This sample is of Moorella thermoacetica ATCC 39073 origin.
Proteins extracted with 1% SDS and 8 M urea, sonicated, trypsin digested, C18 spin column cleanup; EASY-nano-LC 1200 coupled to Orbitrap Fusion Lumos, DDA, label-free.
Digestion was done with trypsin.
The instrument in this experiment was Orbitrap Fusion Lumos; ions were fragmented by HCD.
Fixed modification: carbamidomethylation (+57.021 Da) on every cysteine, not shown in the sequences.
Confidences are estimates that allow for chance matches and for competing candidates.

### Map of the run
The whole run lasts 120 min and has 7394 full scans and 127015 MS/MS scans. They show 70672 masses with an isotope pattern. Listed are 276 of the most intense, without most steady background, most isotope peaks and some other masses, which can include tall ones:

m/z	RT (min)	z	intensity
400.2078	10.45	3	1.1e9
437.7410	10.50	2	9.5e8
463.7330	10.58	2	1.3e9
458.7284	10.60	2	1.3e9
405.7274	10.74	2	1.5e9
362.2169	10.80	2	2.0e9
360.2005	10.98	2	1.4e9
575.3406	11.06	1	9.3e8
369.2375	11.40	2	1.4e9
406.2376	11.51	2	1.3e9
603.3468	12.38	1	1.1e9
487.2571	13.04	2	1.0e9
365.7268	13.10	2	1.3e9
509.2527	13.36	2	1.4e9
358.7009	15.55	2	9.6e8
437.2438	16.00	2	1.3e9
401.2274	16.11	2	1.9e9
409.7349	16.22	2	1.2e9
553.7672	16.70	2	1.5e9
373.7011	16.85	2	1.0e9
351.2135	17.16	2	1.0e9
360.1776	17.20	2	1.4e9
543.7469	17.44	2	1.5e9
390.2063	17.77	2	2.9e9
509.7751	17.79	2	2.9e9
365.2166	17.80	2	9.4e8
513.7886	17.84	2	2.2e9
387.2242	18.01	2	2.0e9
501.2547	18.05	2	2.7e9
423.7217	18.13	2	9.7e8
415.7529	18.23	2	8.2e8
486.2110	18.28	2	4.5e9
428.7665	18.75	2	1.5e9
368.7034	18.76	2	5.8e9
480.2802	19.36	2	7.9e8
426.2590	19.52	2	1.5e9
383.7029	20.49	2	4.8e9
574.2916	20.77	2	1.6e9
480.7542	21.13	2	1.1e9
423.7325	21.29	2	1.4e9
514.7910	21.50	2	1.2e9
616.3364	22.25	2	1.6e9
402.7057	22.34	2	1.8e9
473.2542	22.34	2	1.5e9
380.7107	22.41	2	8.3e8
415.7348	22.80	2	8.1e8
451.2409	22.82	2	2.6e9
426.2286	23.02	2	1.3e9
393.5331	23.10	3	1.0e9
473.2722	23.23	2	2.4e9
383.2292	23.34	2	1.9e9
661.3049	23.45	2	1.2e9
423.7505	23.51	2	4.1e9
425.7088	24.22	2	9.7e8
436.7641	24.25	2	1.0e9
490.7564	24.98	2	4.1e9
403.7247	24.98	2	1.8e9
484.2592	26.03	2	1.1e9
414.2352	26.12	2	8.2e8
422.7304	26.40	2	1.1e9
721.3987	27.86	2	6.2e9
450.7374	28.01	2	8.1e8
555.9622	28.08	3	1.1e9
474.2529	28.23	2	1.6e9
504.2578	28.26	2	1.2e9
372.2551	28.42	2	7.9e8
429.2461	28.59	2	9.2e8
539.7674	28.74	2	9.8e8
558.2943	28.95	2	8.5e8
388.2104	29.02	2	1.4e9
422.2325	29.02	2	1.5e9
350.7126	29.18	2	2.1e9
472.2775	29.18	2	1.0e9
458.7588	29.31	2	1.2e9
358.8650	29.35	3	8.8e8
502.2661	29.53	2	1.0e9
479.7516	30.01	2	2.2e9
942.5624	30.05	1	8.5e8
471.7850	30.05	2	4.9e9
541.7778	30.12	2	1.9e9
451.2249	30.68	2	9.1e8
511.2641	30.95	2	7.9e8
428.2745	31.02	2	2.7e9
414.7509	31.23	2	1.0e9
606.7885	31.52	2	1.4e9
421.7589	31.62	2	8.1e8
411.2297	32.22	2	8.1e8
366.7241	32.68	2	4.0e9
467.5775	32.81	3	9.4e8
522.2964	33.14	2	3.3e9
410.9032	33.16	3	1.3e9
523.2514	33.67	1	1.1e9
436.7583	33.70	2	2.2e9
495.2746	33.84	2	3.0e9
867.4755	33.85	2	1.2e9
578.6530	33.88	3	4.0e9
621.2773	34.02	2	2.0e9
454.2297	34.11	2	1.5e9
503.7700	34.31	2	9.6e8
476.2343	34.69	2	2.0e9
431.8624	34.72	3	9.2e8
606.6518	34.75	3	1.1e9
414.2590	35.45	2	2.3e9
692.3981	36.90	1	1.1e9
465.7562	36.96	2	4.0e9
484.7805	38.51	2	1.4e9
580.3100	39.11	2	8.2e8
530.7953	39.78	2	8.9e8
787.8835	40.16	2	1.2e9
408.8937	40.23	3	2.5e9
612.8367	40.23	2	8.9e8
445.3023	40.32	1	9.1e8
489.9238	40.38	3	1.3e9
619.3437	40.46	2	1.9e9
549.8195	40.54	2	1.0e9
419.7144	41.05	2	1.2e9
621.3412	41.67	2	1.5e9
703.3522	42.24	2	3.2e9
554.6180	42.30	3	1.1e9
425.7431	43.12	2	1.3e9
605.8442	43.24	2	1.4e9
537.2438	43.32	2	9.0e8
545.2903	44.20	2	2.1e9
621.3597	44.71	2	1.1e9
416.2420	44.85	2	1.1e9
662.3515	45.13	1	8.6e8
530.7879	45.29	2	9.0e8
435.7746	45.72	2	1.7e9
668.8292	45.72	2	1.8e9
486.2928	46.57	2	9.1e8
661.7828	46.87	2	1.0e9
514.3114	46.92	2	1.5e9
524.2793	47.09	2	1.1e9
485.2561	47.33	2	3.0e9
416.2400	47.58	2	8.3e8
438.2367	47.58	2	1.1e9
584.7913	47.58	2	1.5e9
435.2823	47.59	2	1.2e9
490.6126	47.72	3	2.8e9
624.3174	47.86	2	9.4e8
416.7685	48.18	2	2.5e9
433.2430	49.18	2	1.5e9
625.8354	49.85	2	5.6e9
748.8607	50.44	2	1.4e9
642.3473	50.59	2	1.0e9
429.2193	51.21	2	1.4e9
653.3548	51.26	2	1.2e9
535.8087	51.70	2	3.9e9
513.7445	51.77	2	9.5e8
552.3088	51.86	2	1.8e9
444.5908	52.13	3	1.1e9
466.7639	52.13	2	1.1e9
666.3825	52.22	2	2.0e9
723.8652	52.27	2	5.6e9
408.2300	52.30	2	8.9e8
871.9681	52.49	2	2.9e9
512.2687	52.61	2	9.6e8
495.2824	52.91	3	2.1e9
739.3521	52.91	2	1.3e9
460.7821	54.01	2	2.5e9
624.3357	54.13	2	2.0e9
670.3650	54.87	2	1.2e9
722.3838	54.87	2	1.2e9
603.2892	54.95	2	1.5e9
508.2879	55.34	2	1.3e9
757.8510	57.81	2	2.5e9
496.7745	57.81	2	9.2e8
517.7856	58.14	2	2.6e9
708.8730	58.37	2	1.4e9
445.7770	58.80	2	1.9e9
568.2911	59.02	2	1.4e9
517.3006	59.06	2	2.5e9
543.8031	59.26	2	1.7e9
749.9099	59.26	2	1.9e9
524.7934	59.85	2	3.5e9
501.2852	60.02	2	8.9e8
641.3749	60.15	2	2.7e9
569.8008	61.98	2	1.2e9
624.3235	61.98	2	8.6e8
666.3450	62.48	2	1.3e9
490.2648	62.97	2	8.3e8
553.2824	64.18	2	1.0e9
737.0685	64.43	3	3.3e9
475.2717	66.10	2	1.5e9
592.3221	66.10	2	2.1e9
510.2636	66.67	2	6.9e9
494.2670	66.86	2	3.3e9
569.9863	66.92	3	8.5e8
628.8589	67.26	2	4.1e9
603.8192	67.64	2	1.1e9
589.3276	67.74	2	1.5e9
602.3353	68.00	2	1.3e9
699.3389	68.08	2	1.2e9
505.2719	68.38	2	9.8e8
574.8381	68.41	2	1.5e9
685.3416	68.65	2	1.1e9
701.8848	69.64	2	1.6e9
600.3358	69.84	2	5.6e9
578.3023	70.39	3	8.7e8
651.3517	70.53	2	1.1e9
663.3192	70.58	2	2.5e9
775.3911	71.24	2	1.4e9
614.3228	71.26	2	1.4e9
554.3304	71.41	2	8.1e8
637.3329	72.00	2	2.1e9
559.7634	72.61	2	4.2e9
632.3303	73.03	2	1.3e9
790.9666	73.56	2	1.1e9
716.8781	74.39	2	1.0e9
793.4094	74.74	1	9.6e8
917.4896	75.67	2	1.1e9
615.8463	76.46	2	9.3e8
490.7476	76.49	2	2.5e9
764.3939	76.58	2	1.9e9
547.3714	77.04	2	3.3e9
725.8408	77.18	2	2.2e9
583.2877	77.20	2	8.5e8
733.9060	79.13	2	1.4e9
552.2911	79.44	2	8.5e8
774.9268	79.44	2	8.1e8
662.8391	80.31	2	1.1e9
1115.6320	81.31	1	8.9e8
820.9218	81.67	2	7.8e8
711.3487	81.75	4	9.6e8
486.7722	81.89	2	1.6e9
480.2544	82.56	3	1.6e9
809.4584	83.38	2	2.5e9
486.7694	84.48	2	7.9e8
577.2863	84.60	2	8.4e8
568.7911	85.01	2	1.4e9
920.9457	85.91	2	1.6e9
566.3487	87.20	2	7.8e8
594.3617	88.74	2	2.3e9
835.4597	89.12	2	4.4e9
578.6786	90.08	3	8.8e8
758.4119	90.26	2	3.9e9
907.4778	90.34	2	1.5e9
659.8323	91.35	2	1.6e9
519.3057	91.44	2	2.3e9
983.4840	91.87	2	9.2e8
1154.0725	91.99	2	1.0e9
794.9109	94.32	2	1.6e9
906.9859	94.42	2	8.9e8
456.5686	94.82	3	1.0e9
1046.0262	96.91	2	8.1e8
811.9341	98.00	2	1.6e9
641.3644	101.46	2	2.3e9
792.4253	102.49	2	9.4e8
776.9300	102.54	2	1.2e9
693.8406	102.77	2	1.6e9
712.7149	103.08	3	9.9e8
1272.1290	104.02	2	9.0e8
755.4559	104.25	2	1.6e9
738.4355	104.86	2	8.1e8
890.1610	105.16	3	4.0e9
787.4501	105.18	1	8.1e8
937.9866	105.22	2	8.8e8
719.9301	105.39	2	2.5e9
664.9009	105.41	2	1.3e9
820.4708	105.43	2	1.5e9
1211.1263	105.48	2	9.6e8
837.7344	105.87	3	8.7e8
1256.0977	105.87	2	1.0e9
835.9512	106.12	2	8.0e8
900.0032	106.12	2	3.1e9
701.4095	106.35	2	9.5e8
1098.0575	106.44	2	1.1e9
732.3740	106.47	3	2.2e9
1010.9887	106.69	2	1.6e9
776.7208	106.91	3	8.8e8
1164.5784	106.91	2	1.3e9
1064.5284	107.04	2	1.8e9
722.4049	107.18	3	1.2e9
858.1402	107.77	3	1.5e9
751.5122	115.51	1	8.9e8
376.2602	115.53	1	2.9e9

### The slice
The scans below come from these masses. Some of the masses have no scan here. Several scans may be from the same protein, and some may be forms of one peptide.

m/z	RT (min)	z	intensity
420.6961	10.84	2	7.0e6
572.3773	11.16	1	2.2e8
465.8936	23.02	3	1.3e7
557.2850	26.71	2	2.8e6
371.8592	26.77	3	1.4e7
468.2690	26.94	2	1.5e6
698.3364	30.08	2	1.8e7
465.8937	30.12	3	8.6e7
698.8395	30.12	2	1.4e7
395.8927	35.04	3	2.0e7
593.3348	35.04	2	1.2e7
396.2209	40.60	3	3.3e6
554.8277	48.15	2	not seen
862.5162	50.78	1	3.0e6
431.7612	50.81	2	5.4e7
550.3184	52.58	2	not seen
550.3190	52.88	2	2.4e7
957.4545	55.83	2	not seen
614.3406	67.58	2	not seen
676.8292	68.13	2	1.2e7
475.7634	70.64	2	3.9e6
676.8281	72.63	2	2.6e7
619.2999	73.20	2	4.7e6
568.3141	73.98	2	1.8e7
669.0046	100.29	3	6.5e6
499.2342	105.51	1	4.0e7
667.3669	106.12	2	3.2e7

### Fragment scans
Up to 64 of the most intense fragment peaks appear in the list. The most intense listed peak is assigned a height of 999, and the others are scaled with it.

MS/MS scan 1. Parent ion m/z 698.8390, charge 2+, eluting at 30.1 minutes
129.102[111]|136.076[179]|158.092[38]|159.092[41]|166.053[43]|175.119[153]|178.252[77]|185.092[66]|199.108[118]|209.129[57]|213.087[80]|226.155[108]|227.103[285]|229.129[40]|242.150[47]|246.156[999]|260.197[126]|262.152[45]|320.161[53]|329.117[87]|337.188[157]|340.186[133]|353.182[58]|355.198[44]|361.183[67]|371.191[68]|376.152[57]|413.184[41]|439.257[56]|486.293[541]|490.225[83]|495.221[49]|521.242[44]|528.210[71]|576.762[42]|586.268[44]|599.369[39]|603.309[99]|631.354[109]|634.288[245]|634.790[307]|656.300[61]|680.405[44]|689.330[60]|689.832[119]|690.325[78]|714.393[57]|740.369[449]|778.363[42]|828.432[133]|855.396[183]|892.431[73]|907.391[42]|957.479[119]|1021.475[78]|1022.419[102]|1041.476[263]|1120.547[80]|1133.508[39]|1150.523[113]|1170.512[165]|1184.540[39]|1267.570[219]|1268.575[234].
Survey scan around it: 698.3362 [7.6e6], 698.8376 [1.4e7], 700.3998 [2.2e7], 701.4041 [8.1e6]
Candidate: KPEWDHLEDAR as its M+1 isotope
Certainty: 99%
Alternatives: none
Protein: NADH dehydrogenase subunit M (Moth_0986, Q2RJT8)
Labelled peaks:
- y2, 246.156
- y6, 740.369
- y10++ M+1, 634.790
- int. PE, 227.103
- y8, 1041.476
- y10++, 634.288
- y10 M+1, 1268.575
- y10, 1267.570
- y7, 855.396
- y9, 1170.512
- b3-H2O, 337.188
- y1, 175.119
- precursor-H2O++ M+1, 689.832
- int. PE-CO, 199.108
- b9, 1150.523
- b2, 226.155
- y5, 603.309
- y4, 490.225
- int. PEWD, 528.210
- y3, 361.183
- b5, 656.300
- precursor-H2O++, 689.330
- b2-NH3, 209.129
- int. DHLE, 495.221
- y8++, 521.242
- b3, 355.198
- y9-H2O++, 576.762
- imm(W), 159.092
- int. PEW, 413.184
- y2-NH3, 229.129
- y1-NH3, 158.092

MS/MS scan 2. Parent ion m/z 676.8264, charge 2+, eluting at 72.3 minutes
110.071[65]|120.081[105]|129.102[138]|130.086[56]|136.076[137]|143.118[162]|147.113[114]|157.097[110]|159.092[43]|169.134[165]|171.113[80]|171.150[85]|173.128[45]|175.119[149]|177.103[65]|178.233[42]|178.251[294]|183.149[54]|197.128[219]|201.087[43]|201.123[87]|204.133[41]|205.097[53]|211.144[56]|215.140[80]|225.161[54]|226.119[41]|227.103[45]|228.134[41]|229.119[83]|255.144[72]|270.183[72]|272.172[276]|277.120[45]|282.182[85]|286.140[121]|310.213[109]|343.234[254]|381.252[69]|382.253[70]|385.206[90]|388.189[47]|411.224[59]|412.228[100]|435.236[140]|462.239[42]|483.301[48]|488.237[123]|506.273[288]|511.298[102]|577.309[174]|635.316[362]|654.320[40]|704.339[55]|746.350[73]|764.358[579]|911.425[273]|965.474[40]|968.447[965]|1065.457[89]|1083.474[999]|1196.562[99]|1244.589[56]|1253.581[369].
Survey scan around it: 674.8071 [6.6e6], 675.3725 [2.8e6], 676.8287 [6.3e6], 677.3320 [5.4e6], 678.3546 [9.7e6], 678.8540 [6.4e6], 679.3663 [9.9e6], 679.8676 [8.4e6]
Candidate: VGLDGFEEAYPR
Certainty: 99%
Alternatives: none
Protein: ABC transporter related protein (Moth_0406, Q2RLE9)
Labelled peaks:
- y9, 1083.474
- y8, 968.447
- y6, 764.358
- y11, 1253.581
- y5, 635.316
- y4, 506.273
- y2, 272.172
- y7, 911.425
- int. GL-CO, 143.118
- y1, 175.119
- y3, 435.236
- a2, 129.102
- imm(Y), 136.076
- int. GLD, 286.140
- b2, 157.097
- imm(F), 120.081
- y10, 1196.562
- b4, 385.206
- y9-H2O, 1065.457
- int. LD-CO, 201.123
- int. LD, 229.119
- int. GL, 171.113
- y6-H2O, 746.350
- y2-NH3, 255.144
- b3, 270.183
- int. GF-CO, 177.103
- int. GF, 205.097
- int. FE, 277.120
- int. EA, 201.087

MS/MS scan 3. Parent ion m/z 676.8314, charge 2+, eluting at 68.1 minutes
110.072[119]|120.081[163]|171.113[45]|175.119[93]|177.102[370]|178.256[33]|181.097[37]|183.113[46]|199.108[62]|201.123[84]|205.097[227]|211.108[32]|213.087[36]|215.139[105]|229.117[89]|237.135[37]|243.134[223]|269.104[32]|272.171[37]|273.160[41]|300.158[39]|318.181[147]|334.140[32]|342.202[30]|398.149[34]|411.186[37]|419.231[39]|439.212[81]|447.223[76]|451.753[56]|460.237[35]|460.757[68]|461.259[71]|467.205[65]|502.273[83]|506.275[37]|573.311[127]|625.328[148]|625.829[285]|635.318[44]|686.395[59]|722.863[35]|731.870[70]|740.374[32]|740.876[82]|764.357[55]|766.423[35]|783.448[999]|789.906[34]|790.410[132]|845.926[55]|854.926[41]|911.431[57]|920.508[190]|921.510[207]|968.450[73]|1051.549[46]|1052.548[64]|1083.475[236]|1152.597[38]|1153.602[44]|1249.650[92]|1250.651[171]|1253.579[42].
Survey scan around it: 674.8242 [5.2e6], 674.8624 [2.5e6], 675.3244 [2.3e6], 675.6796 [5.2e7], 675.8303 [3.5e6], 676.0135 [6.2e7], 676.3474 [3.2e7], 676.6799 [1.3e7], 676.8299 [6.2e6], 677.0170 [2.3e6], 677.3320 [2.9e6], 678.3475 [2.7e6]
The same precursor as scan 2, but 4 min earlier. The peaks in common include that scan's y2, y4, y5, y6, y7, y8, y9 and y11.
Candidate: VGLDGFEEAYPR
Certainty: 90%
Alternatives: none
Protein: ABC transporter related protein (Moth_0406, Q2RLE9)
Labelled peaks:
- y9, 1083.475
- imm(F), 120.081
- y1, 175.119
- y8, 968.450
- y7, 911.431
- y6, 764.357
- y5, 635.318
- y11, 1253.579
- y2, 272.171
- y4, 506.275

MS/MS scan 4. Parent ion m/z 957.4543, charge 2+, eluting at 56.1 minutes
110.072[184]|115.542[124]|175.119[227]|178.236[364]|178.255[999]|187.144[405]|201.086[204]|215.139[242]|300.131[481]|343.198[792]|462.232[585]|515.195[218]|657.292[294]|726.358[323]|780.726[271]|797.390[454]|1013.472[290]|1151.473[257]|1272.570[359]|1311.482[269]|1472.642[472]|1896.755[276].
Candidate: no reliable match

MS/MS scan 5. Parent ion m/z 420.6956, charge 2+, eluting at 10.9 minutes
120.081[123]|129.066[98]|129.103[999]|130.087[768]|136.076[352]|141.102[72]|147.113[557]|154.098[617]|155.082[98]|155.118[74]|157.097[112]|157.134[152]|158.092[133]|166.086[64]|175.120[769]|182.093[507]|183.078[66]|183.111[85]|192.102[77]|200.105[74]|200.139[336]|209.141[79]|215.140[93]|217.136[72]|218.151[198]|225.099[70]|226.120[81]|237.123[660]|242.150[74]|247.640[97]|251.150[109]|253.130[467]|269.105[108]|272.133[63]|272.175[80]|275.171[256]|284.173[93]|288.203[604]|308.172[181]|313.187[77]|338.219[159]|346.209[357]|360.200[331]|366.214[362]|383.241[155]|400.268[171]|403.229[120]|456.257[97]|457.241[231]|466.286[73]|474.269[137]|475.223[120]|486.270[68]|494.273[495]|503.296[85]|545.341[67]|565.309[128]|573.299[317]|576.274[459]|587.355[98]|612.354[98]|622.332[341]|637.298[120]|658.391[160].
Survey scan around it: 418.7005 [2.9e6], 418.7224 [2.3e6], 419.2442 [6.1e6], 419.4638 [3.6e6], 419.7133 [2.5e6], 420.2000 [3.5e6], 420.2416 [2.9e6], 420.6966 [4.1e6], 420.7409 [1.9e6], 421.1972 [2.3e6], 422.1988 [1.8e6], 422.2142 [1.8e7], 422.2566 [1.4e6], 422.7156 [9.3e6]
Candidate: TYTDANR
Certainty: 99%
Alternatives: none
Protein: ABC transporter related protein (Moth_0406, Q2RLE9)
Labelled peaks:
- y1, 175.120
- a2, 237.123
- y5, 576.274
- imm(Y), 136.076
- y3, 360.200
- y1-NH3, 158.092
- y4, 475.223
- y2-NH3, 272.133

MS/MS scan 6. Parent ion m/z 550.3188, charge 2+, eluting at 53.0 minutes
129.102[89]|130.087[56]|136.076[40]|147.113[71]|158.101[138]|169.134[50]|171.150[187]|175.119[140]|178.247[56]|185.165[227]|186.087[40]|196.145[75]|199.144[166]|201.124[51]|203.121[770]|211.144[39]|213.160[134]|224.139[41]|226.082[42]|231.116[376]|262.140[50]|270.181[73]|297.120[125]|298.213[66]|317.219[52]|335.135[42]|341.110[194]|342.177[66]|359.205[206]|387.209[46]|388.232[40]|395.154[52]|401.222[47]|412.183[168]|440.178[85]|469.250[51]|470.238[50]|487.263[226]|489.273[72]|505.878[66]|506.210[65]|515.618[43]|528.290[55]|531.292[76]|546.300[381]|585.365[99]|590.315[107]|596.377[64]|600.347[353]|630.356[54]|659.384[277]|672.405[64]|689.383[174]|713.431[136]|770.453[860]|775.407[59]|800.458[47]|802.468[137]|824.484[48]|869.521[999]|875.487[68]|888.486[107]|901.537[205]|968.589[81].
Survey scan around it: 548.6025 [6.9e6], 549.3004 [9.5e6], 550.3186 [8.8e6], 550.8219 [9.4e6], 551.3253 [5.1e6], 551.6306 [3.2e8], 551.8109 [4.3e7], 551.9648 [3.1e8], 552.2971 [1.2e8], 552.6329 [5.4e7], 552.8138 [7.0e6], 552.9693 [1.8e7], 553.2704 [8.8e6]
Candidate: MVVGLIQPSR
Certainty: 99%
Alternatives: none
Protein: ABC transporter related protein (Moth_0406, Q2RLE9)
Labelled peaks:
- y8, 869.521
- y7, 770.453
- a2, 203.121
- b2, 231.116
- y5, 600.347
- y4, 487.263
- y3, 359.205
- int. VV-CO, 171.150
- int. VV, 199.144
- y1, 175.119
- y6, 713.431
- y9, 968.589
- int. VGL, 270.181
- y3-NH3, 342.177
- y4-H2O, 469.250
- y4-NH3, 470.238
- b4, 387.209

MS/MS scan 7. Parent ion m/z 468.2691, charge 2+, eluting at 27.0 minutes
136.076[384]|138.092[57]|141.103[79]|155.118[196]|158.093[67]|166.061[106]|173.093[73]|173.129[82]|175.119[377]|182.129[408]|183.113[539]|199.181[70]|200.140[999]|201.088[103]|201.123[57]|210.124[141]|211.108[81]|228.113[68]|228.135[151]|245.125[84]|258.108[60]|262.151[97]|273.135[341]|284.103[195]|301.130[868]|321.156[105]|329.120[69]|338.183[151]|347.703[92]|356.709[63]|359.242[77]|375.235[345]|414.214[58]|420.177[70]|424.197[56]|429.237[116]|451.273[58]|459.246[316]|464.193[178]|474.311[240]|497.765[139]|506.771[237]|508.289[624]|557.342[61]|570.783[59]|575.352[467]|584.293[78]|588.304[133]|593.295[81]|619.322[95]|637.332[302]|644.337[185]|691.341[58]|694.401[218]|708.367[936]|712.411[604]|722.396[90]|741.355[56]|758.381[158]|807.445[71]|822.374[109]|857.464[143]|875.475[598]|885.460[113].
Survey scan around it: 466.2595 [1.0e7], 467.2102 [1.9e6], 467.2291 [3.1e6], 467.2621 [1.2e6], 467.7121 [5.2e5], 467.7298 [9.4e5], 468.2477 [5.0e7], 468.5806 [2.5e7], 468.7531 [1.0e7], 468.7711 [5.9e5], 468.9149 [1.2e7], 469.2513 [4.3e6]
Candidate: KATPYSLR
Certainty: 90%
Alternatives: none
Protein: Tyrosine recombinase XerD (xerD_3, A0A1J5NDT5, Neomoorella thermoacetica)
Labelled peaks:
- b2, 200.140
- b2-NH3, 183.113
- b2-H2O, 182.129
- imm(Y), 136.076
- y1, 175.119
- y3, 375.235
- y7, 807.445
- y1-NH3, 158.093

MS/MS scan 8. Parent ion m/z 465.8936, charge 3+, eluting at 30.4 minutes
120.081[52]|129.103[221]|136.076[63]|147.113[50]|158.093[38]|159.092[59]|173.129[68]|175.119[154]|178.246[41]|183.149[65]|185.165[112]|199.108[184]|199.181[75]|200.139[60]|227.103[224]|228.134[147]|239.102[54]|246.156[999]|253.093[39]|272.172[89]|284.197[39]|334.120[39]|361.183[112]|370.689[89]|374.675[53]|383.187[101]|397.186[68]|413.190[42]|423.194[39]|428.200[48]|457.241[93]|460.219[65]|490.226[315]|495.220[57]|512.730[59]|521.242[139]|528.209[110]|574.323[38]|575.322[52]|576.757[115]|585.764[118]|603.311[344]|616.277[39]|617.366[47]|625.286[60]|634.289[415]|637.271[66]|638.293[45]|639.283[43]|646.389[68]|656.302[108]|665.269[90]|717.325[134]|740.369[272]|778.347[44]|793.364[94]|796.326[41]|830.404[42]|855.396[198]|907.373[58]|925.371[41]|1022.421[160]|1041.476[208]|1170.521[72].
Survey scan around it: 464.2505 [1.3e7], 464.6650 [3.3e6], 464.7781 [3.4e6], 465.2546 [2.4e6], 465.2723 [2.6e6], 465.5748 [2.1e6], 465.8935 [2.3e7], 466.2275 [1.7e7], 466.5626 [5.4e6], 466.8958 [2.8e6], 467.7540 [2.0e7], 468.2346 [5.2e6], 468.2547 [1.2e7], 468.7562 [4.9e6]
Candidate: KPEWDHLEDAR
Certainty: 99%
Alternatives: none
Protein: NADH dehydrogenase subunit M (Moth_0986, Q2RJT8)
Labelled peaks:
- y2, 246.156
- y10++, 634.289
- y5, 603.311
- y4, 490.226
- y6, 740.369
- int. PE, 227.103
- y8, 1041.476
- y7, 855.396
- int. PE-CO, 199.108
- y1, 175.119
- y8++, 521.242
- y9++, 585.764
- y9-H2O++, 576.757
- y3, 361.183
- int. PEWD, 528.209
- b5, 656.302
- b6, 793.364
- int. PEWDH, 665.269
- y6++, 370.689
- y9, 1170.521
- b6++, 397.186
- precursor-NH3+++, 460.219
- y10-H2O++, 625.286
- y8-NH3++, 512.730
- imm(W), 159.092
- int. DHLE, 495.220
- y7++, 428.200
- b5-H2O, 638.293
- b5-NH3, 639.283
- y10+++, 423.194
- int. DH, 253.093
- y1-NH3, 158.093

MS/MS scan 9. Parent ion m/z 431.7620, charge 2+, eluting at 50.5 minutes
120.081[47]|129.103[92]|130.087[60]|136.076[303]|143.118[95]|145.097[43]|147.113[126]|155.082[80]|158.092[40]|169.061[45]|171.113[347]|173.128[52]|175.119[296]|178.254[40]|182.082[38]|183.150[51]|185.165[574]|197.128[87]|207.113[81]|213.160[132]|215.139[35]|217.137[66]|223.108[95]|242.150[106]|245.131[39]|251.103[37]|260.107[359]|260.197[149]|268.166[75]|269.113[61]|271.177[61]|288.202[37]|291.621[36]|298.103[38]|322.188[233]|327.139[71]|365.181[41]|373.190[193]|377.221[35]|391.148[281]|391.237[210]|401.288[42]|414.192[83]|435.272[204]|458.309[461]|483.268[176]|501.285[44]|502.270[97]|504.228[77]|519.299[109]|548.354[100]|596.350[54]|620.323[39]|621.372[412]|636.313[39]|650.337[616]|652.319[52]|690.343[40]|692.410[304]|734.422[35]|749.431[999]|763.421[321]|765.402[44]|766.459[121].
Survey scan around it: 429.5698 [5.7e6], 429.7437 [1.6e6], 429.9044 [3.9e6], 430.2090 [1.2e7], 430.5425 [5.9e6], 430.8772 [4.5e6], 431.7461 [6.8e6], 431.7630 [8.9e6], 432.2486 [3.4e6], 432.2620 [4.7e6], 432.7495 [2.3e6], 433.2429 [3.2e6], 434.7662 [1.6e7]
Candidate: LGAYGLIR
Certainty: 99%
Alternatives: none
Protein: NADH dehydrogenase subunit M (Moth_0986, Q2RJT8)
Labelled peaks:
- y7, 749.431
- y4, 458.309
- y5, 621.372
- b2, 171.113
- y6, 692.410
- imm(Y), 136.076
- y1, 175.119
- b3, 242.150
- a2, 143.118
- y2-NH3, 271.177
- y3, 401.288
- y1-NH3, 158.092
- y2, 288.202
Likely co-fragmented peptide: VLMQMLK, 2+, precursor 431.75. Ions: y1 147.113, b2 213.160, y2 260.197, y3 391.237, y4 519.299, y5 650.337, y6 763.421

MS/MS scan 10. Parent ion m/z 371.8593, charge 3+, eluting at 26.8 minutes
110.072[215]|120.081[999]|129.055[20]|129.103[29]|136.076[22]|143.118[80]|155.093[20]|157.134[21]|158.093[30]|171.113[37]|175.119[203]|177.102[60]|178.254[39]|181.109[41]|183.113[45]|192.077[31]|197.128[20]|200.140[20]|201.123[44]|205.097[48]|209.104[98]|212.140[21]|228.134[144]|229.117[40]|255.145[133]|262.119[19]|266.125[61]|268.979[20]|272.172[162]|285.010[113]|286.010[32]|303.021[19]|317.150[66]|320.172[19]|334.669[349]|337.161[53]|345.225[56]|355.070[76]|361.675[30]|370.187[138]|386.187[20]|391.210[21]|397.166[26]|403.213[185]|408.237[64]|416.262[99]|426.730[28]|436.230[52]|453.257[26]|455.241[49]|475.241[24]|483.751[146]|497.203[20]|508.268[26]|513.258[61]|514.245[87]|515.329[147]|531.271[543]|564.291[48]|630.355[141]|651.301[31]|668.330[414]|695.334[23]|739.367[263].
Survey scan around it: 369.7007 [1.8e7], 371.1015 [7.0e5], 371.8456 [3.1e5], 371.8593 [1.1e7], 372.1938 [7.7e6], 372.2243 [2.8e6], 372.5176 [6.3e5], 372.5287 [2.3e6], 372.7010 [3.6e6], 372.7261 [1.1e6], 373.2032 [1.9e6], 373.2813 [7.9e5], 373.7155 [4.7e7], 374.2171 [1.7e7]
Candidate: FGGLAHQMPR
Certainty: 99%
Alternatives: none
Protein: NADH dehydrogenase subunit M (Moth_0986, Q2RJT8)
Labelled peaks:
- imm(F), 120.081
- y4, 531.271
- y5, 668.330
- y5++, 334.669
- y6, 739.367
- imm(H), 110.072
- y1, 175.119
- y3, 403.213
- y2, 272.172
- y9++, 483.751
- int. GGL, 228.134
- y6++, 370.187
- y2-NH3, 255.145
- int. AH, 209.104
- y4-NH3, 514.245
- int. GL-CO, 143.118
- int. HQ, 266.125
- y4-H2O, 513.258
- a2, 177.102
- int. AHQ, 337.161
- y8++, 455.241
- b2, 205.097
- int. AH-CO, 181.109
- int. GL, 171.113
- y5-NH3, 651.301
- y6-NH3++, 361.675
- y1-NH3, 158.093
- y7++, 426.730
- int. HQM, 397.166
- y9-NH3++, 475.241
- y3-NH3, 386.187
- b3, 262.119

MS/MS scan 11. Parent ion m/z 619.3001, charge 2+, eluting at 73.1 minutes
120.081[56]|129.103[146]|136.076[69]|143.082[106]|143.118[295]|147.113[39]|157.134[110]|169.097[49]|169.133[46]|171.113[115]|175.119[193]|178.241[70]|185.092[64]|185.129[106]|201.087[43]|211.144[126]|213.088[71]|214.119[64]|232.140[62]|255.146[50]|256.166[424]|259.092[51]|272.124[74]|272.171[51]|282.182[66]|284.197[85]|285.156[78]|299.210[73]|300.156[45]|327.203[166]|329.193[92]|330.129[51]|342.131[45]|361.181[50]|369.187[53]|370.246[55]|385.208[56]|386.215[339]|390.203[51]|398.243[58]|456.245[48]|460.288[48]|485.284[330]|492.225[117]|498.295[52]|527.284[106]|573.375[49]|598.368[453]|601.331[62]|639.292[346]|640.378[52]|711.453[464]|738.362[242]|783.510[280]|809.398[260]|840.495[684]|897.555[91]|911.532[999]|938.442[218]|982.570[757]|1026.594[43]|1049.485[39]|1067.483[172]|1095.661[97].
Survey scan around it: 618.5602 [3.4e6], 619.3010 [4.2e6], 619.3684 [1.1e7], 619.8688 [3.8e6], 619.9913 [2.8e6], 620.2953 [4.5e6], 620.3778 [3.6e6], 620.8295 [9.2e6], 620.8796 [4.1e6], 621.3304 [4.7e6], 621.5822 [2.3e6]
Candidate: GIEEAVFMADR
Certainty: 99%
Alternatives: none
Protein: ABC transporter related protein (Moth_0406, Q2RLE9)
Labelled peaks:
- y5, 639.292
- a2, 143.118
- y7, 809.398
- y6, 738.362
- y8, 938.442
- y1, 175.119
- y9, 1067.483
- y4, 492.225
- b2, 171.113
- imm(F), 120.081
- int. EEA, 330.129
- y3, 361.181
- b3, 300.156

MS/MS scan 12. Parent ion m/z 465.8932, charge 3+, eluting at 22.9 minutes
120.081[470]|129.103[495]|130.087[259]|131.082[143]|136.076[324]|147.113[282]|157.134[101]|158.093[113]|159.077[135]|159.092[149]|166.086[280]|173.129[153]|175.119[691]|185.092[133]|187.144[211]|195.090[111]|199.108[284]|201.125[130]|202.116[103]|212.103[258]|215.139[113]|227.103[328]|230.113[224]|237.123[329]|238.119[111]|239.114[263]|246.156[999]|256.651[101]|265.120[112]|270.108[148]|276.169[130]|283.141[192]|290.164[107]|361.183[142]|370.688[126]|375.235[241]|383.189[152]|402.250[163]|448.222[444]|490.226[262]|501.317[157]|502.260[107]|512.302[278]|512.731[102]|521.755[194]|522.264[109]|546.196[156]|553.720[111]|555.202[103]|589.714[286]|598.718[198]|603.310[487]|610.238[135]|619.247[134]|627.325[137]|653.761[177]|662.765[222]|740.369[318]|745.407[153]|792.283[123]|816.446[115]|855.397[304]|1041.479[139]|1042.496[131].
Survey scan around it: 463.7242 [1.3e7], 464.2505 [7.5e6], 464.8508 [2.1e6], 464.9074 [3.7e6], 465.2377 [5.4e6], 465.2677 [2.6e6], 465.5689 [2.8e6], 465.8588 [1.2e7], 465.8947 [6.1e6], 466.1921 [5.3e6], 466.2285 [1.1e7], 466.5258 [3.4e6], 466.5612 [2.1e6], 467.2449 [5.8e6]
Same precursor as scan 8, but 7 min earlier. Shared peaks include that scan's y2, y3, y4, y5, y6, y6++, y7 and y8.
Candidate: KPEWDHLEDAR
Certainty: 99%
Alternatives: none
Protein: NADH dehydrogenase subunit M (Moth_0986, Q2RJT8)
Labelled peaks:
- y2, 246.156
- y1, 175.119
- y5, 603.310
- y6, 740.369
- y7, 855.397
- y4, 490.226
- imm(W), 159.092
- y3, 361.183
- y8, 1041.479
- y6++, 370.688
- y1-NH3, 158.093
- y8-NH3++, 512.731

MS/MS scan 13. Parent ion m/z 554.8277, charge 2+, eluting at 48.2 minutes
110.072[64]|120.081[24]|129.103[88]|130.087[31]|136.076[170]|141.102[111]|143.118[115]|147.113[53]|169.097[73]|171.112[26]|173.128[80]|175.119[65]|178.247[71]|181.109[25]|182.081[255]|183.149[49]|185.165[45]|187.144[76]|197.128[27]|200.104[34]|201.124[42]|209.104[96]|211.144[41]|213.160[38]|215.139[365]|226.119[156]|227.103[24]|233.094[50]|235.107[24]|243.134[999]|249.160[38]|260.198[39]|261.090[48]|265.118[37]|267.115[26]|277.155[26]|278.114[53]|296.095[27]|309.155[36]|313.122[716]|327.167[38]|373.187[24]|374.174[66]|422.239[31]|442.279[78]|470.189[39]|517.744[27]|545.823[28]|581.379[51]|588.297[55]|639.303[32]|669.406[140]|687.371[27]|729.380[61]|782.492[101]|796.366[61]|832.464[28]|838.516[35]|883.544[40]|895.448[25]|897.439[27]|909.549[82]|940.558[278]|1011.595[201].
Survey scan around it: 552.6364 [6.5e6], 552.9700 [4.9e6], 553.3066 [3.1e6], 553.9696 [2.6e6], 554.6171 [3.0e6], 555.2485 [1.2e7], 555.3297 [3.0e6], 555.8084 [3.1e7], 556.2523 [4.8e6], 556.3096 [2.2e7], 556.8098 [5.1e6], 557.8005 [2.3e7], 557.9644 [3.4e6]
Candidate: PAGTLLNPGLR
Certainty: 99%
Alternatives: none
Protein: 7-carboxy-7-deazaguanine synthase (queE, A0A1J5NDT3, Neomoorella thermoacetica)
Labelled peaks:
- y9, 940.558
- y10, 1011.595
- b3, 226.119
- y6, 669.406
- a2, 141.102
- y7, 782.492
- y4, 442.279
- b2, 169.097
- y1, 175.119
- y8, 883.544
- b4, 327.167
- b4-H2O, 309.155
- b5-H2O, 422.239
- precursor-H2O++, 545.823

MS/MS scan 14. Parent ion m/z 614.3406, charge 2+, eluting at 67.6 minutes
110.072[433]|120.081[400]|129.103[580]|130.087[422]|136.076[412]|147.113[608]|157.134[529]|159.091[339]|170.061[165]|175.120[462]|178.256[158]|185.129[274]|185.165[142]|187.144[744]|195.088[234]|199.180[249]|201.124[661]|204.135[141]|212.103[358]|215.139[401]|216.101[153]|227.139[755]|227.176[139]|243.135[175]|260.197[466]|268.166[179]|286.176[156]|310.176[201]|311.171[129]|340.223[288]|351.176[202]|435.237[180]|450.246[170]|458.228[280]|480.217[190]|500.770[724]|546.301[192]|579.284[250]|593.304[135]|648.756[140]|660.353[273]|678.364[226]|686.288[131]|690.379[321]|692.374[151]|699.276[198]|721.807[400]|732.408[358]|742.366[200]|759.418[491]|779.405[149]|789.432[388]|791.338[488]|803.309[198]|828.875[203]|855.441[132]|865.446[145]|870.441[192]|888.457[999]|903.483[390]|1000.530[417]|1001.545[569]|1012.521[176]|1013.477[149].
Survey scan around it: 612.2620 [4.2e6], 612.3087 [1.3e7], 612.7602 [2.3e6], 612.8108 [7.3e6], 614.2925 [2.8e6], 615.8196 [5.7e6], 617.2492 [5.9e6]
Candidate: (+42.01)-ALLEVNHVYK
Certainty: 99%
Alternatives: none
Protein: ABC transporter related protein (Moth_0406, Q2RLE9)
Labelled peaks:
- y7, 888.457
- b2, 227.139
- y1, 147.113
- y1-H2O, 129.103
- y8, 1001.545
- y6, 759.418
- imm(H), 110.072
- y1-NH3, 130.087
- imm(Y), 136.076
- b3, 340.223
- y5, 660.353
- int. VNH, 351.176
- y2, 310.176
- y4, 546.301
- y7-H2O, 870.441
- int. EVNH, 480.217
- int. VNHV, 450.246

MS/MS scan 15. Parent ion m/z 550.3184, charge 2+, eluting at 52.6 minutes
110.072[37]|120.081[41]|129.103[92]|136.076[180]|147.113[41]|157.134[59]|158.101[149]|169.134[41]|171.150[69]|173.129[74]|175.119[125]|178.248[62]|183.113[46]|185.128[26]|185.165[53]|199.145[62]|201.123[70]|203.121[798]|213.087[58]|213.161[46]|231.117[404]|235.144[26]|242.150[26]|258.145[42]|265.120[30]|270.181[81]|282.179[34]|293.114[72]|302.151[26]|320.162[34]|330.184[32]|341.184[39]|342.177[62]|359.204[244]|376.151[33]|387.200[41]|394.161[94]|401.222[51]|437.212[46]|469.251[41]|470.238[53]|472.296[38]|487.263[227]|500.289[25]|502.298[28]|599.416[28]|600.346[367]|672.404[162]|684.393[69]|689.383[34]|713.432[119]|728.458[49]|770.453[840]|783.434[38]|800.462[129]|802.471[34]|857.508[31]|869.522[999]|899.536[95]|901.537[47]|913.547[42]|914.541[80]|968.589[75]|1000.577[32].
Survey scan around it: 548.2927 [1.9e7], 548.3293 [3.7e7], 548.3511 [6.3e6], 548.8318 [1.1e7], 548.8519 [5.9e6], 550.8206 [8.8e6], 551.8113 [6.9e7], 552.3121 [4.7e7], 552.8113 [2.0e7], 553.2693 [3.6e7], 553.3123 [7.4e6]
The same precursor as scan 6 and at about the same time. Recurring here: that scan's y1, y3, y4, y5, y6, y7, y8 and y9.
Candidate: MVVGLIQPSR
Certainty: 99%
Alternatives: none
Protein: ABC transporter related protein (Moth_0406, Q2RLE9)
Labelled peaks:
- y8, 869.522
- y7, 770.453
- a2, 203.121
- b2, 231.117
- y5, 600.346
- y3, 359.204
- y4, 487.263
- y1, 175.119
- y6, 713.432
- int. VGL, 270.181
- y9, 968.589
- int. VV-CO, 171.150
- y3-NH3, 342.177
- int. VV, 199.145
- y4-NH3, 470.238
- y4-H2O, 469.251
- a5, 472.296
- b3, 330.184
- int. IQ, 242.150
- b5, 500.289
Likely co-fragmented peptide: VTVQGLEVVR, 2+, precursor 550.33. Ions: b2 201.123, y4 502.298, y6 672.404, y7 800.462, y8 899.536, y9 1000.577

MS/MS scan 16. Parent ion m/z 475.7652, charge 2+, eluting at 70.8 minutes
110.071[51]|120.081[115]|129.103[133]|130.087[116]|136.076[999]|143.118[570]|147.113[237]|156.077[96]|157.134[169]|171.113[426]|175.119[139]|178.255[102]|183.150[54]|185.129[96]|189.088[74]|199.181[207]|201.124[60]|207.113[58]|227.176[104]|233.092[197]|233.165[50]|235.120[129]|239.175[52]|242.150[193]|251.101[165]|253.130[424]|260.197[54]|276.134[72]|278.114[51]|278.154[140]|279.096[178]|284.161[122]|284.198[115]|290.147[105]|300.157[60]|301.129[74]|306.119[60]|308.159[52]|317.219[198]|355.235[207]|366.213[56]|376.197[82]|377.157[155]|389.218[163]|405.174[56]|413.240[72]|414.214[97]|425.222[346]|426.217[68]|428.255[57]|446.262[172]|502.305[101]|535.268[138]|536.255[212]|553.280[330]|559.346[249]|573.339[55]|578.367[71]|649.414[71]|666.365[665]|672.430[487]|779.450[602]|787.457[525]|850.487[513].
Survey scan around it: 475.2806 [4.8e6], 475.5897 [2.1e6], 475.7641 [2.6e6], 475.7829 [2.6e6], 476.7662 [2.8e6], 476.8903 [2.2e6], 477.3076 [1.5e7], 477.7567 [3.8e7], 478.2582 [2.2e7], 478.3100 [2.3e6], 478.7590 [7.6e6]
Candidate: YDLLEGIK
Certainty: 90%
Alternatives: none
Protein: Pyruvate:ferredoxin oxidoreductase (nifJ, A0A1J5NU43, Neomoorella thermoacetica)
Labelled peaks:
- imm(Y), 136.076
- y7, 787.457
- y6, 672.430
- y5, 559.346
- y1, 147.113
- y3, 317.219
- b2, 279.096
- y4, 446.262
- a2, 251.101
- y1-H2O, 129.103
- y1-NH3, 130.087
- int. LLEG, 413.240
- int. LEG, 300.157
- y4-H2O, 428.255
- y2, 260.197
Likely co-fragmented peptide: VAIIQFMK, 2+, precursor 475.28. Ions: b2 171.113, y2 278.154, b3 284.198, y3 425.222, y4 553.280, y5 666.365, y6 779.450, y7 850.487

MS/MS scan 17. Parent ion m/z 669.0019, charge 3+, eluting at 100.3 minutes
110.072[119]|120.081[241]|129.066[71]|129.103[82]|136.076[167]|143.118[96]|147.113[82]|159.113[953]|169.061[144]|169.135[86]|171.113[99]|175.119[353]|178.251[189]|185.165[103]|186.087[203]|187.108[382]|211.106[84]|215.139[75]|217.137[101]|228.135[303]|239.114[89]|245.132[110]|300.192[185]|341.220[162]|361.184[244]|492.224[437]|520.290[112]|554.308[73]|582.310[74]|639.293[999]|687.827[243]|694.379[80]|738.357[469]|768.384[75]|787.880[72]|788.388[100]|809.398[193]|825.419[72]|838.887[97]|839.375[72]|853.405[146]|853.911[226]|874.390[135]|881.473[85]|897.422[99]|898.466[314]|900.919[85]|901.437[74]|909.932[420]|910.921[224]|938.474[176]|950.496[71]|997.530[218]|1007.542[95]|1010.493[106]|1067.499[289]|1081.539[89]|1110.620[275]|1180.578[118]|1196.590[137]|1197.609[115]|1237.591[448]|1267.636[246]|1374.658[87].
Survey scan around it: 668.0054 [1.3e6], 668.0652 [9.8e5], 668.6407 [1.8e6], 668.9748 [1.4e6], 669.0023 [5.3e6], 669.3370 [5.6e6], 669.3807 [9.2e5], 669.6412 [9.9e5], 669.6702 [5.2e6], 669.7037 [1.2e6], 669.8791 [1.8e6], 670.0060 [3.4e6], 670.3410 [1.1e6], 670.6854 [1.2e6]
Against scan 11, the neutral mass is about 767.40 Da heavier. Recurring here: that scan's y1, y3, y4, y5, y6, y7 and y9.
Candidate: SVLMVTHGIEEAVFMADR
Certainty: 99%
Alternatives: none
Protein: ABC transporter related protein (Moth_0406, Q2RLE9)
Labelled peaks:
- y5, 639.293
- a2, 159.113
- y6, 738.357
- y11, 1237.591
- y4, 492.224
- b2, 187.108
- y1, 175.119
- y9, 1067.499
- b12, 1267.636
- y3, 361.184
- y12++, 687.827
- imm(F), 120.081
- y15++ M+1, 853.911
- y7, 809.398
- b3, 300.192
- y15++, 853.405
- b11, 1196.590
- imm(H), 110.072
- y10, 1180.578
- int. LM, 245.132
- int. LM-CO, 217.137
- y14++ M+1, 788.388
- int. GI, 171.113
- int. GI-CO, 143.118
- int. TH, 239.114
- y12, 1374.658
- y16-NH3++, 901.437
- b8, 825.419
- y14++, 787.880
Likely co-fragmented peptide: VQLVGFGTFEIK, 2+, precursor 669.38. Ions: y1 147.113, b2 228.135, b3 341.220, y6 694.379, y8 898.466, y9 997.530, y10 1110.620

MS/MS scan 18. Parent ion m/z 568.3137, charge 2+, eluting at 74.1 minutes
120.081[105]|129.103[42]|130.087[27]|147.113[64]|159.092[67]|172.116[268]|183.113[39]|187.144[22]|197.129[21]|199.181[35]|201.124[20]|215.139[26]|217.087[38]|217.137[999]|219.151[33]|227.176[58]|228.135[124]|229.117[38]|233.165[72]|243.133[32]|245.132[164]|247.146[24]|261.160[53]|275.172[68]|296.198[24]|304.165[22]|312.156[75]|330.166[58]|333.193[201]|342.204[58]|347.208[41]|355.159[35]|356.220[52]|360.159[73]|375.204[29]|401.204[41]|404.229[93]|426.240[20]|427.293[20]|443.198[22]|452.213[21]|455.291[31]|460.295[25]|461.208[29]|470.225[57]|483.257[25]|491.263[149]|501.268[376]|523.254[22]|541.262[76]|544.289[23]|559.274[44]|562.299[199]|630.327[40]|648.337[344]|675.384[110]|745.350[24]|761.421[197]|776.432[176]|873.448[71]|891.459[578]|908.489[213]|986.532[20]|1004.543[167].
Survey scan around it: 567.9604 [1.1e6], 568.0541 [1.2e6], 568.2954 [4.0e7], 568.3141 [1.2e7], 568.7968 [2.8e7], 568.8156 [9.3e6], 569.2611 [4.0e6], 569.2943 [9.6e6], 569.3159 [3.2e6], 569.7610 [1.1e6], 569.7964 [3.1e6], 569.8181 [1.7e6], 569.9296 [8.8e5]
Candidate: AGVFLFPEGAK
Certainty: 99%
Alternatives: none
Protein: NADH dehydrogenase subunit M (Moth_0986, Q2RJT8)
Labelled peaks:
- y8-NH3, 891.459
- y5, 501.268
- y6, 648.337
- y8, 908.489
- y7, 761.421
- b3, 228.135
- imm(F), 120.081
- y3, 275.172
- y1, 147.113
- y1-H2O, 129.103
- a4, 347.208
- y6-H2O, 630.327
- int. PEGA, 355.159
- b4, 375.204
- y1-NH3, 130.087
- y5-H2O, 483.257
- int. GVF, 304.165
- y2-NH3, 201.124
Likely co-fragmented peptide: MLDTLASAWK, 2+, precursor 568.29. Ions: b2 245.132, y2 333.193, b3 360.159, y3 404.229, b4 461.208, y4 491.263, y5 562.299, y6 675.384, y7 776.432, y9 1004.543

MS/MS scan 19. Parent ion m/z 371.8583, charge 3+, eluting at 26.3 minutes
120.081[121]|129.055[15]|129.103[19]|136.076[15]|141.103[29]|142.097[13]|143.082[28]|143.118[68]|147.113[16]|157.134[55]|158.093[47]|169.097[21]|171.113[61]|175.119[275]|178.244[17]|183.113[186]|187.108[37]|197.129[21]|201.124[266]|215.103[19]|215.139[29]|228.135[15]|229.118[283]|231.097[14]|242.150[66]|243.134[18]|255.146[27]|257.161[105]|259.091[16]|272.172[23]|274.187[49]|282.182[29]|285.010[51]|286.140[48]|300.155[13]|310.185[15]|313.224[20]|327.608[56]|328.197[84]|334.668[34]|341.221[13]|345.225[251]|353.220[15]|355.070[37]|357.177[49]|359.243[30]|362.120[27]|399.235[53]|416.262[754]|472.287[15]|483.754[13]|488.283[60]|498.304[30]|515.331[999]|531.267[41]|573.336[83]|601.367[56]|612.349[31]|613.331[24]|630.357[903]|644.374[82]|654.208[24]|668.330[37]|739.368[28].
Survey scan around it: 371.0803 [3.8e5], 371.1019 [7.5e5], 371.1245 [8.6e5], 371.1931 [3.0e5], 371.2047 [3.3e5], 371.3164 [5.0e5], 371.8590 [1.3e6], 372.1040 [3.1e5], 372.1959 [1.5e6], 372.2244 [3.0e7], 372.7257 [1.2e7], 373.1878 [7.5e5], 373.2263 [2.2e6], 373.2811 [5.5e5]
Same precursor as scan 10 and at about the same time. Recurring here: scan 10's y1, y2, y4, y5, y5++, y6 and y9++.
Candidate: FGGLAHQMPR
Certainty: 90%
Alternatives: none
Protein: NADH dehydrogenase subunit M (Moth_0986, Q2RJT8)
Labelled peaks:
- y1, 175.119
- imm(F), 120.081
- y1-NH3, 158.093
- y4, 531.267
- y5, 668.330
- y5++, 334.668
- y6, 739.368
- y2-NH3, 255.146
- y2, 272.172
- y9++, 483.754

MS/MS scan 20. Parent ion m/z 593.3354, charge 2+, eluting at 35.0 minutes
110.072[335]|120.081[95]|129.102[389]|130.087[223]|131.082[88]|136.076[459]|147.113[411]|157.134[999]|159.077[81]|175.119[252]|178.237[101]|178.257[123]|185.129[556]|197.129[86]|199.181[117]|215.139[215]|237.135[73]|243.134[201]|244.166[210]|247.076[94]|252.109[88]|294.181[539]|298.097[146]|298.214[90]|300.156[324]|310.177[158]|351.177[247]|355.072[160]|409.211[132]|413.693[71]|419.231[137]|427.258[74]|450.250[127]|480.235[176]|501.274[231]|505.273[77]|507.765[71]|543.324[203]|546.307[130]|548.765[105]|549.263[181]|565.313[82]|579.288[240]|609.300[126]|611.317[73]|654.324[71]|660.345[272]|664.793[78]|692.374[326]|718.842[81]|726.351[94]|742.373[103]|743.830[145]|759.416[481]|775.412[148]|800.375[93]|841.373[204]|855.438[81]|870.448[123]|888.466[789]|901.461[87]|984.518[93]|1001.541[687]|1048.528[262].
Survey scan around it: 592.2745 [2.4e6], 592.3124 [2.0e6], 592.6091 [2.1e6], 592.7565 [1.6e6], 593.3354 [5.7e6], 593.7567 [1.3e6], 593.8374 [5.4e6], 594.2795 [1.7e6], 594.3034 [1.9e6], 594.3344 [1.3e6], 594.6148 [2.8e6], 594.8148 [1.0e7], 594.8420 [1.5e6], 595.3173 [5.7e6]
Compared with scan 14, the neutral mass is about 42.01 Da lighter. Shared peaks include scan 14's y1, y2, y4, y5, y6, y7 and y8. Moved by the same mass: that scan's b2 to 185.129, b3 to 298.214.
Candidate: ALLEVNHVYK
Certainty: 99%
Alternatives: none
Protein: ABC transporter related protein (Moth_0406, Q2RLE9)
Labelled peaks:
- a2, 157.134
- y7, 888.466
- y8, 1001.541
- b2, 185.129
- y6, 759.416
- imm(Y), 136.076
- y1, 147.113
- y1-H2O, 129.102
- imm(H), 110.072
- y5, 660.345
- int. VNH, 351.177
- y8++, 501.274
- y1-NH3, 130.087
- int. LE-CO, 215.139
- int. LE, 243.134
- y2, 310.177
- y4, 546.307
- int. VNHV, 450.250
- y7-H2O, 870.448
- y8-NH3, 984.518
- b3, 298.214
- int. NH, 252.109
- b4, 427.258
- int. HV, 237.135

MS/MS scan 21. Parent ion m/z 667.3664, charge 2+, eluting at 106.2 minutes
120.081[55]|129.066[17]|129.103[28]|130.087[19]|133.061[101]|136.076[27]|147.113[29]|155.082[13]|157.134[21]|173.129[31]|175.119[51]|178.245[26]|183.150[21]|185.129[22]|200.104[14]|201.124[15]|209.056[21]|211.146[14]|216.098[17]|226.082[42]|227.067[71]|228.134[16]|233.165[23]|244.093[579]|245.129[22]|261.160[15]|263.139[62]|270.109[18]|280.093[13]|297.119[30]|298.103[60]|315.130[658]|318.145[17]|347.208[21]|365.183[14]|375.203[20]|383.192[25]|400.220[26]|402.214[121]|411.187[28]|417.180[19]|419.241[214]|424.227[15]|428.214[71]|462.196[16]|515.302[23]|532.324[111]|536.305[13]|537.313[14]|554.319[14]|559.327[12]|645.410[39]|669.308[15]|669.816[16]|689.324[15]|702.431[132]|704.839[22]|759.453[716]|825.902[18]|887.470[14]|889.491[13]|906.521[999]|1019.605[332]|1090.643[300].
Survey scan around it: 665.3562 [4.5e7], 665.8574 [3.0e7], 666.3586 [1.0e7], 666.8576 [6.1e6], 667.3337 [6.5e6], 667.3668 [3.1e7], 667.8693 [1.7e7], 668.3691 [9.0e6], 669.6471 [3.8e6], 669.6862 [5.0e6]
Candidate: DQALFGGILPFR
Certainty: 99%
Alternatives: none
Protein: NADH dehydrogenase subunit M (Moth_0986, Q2RJT8)
Labelled peaks:
- y8, 906.521
- y7, 759.453
- b3, 315.130
- b2, 244.093
- y9, 1019.605
- y10, 1090.643
- y3, 419.241
- y6, 702.431
- y3-NH3, 402.214
- y4, 532.324
- b4, 428.214
- b2-NH3, 227.067
- b3-NH3, 298.103
- imm(F), 120.081
- y1, 175.119
- b2-H2O, 226.082
- y5, 645.410
- b3-H2O, 297.119
- b4-NH3, 411.187
- a4, 400.220
- int. LF-CO, 233.165
- y4-NH3, 515.302
- int. PF, 245.129
- int. AL, 185.129
- int. AL-CO, 157.134
- int. LP-CO, 183.150
- int. LFGG, 375.203
- a2, 216.098
- int. GGI, 228.134
- int. LF, 261.160
- b7, 689.324
- int. LP, 211.146
- y10-NH3++, 537.313
- int. QA, 200.104
- y8-NH3, 889.491

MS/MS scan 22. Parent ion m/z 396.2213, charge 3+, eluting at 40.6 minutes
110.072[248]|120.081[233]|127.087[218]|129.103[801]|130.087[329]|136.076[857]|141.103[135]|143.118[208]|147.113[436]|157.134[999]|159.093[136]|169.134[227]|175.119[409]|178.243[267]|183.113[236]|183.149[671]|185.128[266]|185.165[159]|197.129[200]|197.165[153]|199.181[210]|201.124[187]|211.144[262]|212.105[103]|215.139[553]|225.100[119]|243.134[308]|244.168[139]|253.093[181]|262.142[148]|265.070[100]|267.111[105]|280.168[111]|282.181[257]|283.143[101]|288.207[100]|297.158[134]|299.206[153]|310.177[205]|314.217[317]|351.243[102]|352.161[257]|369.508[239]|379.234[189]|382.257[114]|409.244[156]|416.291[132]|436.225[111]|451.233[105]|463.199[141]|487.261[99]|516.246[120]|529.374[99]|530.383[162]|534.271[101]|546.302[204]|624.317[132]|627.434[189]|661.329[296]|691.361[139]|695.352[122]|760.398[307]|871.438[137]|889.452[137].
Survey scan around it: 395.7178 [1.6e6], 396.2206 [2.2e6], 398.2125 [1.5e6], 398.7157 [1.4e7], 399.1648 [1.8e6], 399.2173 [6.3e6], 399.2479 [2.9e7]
Compared with scan 20, the neutral mass is about 0.99 Da heavier. Recurring here: that scan's b2, y1, y2 and y4. Shifted by that mass: scan 20's y5 to 661.329, y6 to 760.398.
Candidate: ALLEVN(+0.98)HVYK
Certainty: 99%
Alternatives: none
Protein: ABC transporter related protein (Moth_0406, Q2RLE9)
Labelled peaks:
- a2, 157.134
- imm(Y), 136.076
- y1-H2O, 129.103
- y1, 147.113
- y1-NH3, 130.087
- y6, 760.398
- y5, 661.329
- b2, 185.128
- int. VN(+0.98)H, 352.161
- imm(H), 110.072
- y2, 310.177
- y4, 546.302
- y3, 409.244
- y7-H2O, 871.438
- b6-NH3, 624.317
- int. VN(+0.98)HV, 451.233

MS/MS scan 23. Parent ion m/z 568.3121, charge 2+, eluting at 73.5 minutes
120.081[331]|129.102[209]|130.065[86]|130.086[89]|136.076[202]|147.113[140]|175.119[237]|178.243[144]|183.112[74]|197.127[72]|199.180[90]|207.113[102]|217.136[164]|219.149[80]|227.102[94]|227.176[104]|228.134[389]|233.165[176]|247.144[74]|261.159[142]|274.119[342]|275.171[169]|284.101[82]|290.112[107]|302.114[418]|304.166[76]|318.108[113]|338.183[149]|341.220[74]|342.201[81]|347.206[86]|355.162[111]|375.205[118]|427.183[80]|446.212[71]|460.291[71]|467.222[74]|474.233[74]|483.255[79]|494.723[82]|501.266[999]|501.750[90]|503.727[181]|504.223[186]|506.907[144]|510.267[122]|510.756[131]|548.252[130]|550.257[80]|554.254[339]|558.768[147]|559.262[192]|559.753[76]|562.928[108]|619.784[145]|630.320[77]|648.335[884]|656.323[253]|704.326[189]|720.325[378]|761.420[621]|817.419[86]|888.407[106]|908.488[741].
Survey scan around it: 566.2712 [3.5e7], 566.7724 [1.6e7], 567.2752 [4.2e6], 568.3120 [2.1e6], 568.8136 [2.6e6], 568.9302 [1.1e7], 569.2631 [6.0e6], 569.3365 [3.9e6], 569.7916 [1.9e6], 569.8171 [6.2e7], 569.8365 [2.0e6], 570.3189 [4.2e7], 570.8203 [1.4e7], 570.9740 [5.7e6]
The same precursor as scan 18. Shared peaks include that scan's b3, b4, y1, y3, y5, y6, y7 and y8.
Candidate: AGVFLFPEGAK
Certainty: 99%
Alternatives: none
Protein: NADH dehydrogenase subunit M (Moth_0986, Q2RJT8)
Labelled peaks:
- y5, 501.266
- y6, 648.335
- y8, 908.488
- y7, 761.420
- b3, 228.134
- imm(F), 120.081
- y1-H2O, 129.102
- y3, 275.171
- y1, 147.113
- b4, 375.205
- int. PEGA, 355.162
- y1-NH3, 130.086
- a4, 347.206
- y5-H2O, 483.255
- y6-H2O, 630.320
- int. GVF, 304.166

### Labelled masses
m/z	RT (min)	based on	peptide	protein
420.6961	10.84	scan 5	TYTDANR	ABC transporter related protein (Q2RLE9)
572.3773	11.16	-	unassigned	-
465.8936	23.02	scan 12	KPEWDHLEDAR	NADH dehydrogenase subunit M (Q2RJT8)
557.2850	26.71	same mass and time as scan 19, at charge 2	FGGLAHQMPR	NADH dehydrogenase subunit M (Q2RJT8)
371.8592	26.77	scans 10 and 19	FGGLAHQMPR	NADH dehydrogenase subunit M (Q2RJT8)
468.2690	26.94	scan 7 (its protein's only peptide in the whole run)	KATPYSLR	Tyrosine recombinase XerD (A0A1J5NDT5) (rests on one peptide)
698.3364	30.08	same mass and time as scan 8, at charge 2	KPEWDHLEDAR	NADH dehydrogenase subunit M (Q2RJT8)
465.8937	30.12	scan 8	KPEWDHLEDAR	NADH dehydrogenase subunit M (Q2RJT8)
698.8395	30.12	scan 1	KPEWDHLEDAR as its M+1 isotope	NADH dehydrogenase subunit M (Q2RJT8)
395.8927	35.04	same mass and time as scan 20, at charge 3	ALLEVNHVYK	ABC transporter related protein (Q2RLE9)
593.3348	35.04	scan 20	ALLEVNHVYK	ABC transporter related protein (Q2RLE9)
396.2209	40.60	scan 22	ALLEVN(+0.98)HVYK	ABC transporter related protein (Q2RLE9)
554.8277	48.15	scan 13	PAGTLLNPGLR	queE
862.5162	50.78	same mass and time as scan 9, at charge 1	LGAYGLIR	NADH dehydrogenase subunit M (Q2RJT8)
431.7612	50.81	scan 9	LGAYGLIR	NADH dehydrogenase subunit M (Q2RJT8)
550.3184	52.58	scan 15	MVVGLIQPSR	ABC transporter related protein (Q2RLE9)
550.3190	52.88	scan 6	MVVGLIQPSR	ABC transporter related protein (Q2RLE9)
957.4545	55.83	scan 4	unassigned	-
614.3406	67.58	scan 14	(+42.01)-ALLEVNHVYK	ABC transporter related protein (Q2RLE9)
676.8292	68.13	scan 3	VGLDGFEEAYPR	ABC transporter related protein (Q2RLE9)
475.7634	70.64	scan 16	YDLLEGIK	nifJ
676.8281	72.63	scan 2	VGLDGFEEAYPR	ABC transporter related protein (Q2RLE9)
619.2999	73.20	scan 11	GIEEAVFMADR	ABC transporter related protein (Q2RLE9)
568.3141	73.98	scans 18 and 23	AGVFLFPEGAK	NADH dehydrogenase subunit M (Q2RJT8)
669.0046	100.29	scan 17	SVLMVTHGIEEAVFMADR	ABC transporter related protein (Q2RLE9)
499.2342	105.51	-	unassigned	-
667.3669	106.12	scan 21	DQALFGGILPFR	NADH dehydrogenase subunit M (Q2RJT8)

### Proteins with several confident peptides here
- Scans 1, 8, 9, 10, 12, 18, 19, 21 and 23: 5 peptides of NADH dehydrogenase subunit M (Moth_0986, Q2RJT8). These scans cover residues 257-275, 365-374, 409-420 and 450-460 of its 509 residues.
- Scans 2, 3, 5, 6, 11, 14, 15, 17, 20 and 22: 6 peptides of ABC transporter related protein (Moth_0406, Q2RLE9). These scans cover residues 2-18, 52-61, 122-133 and 190-207 of its 249 residues.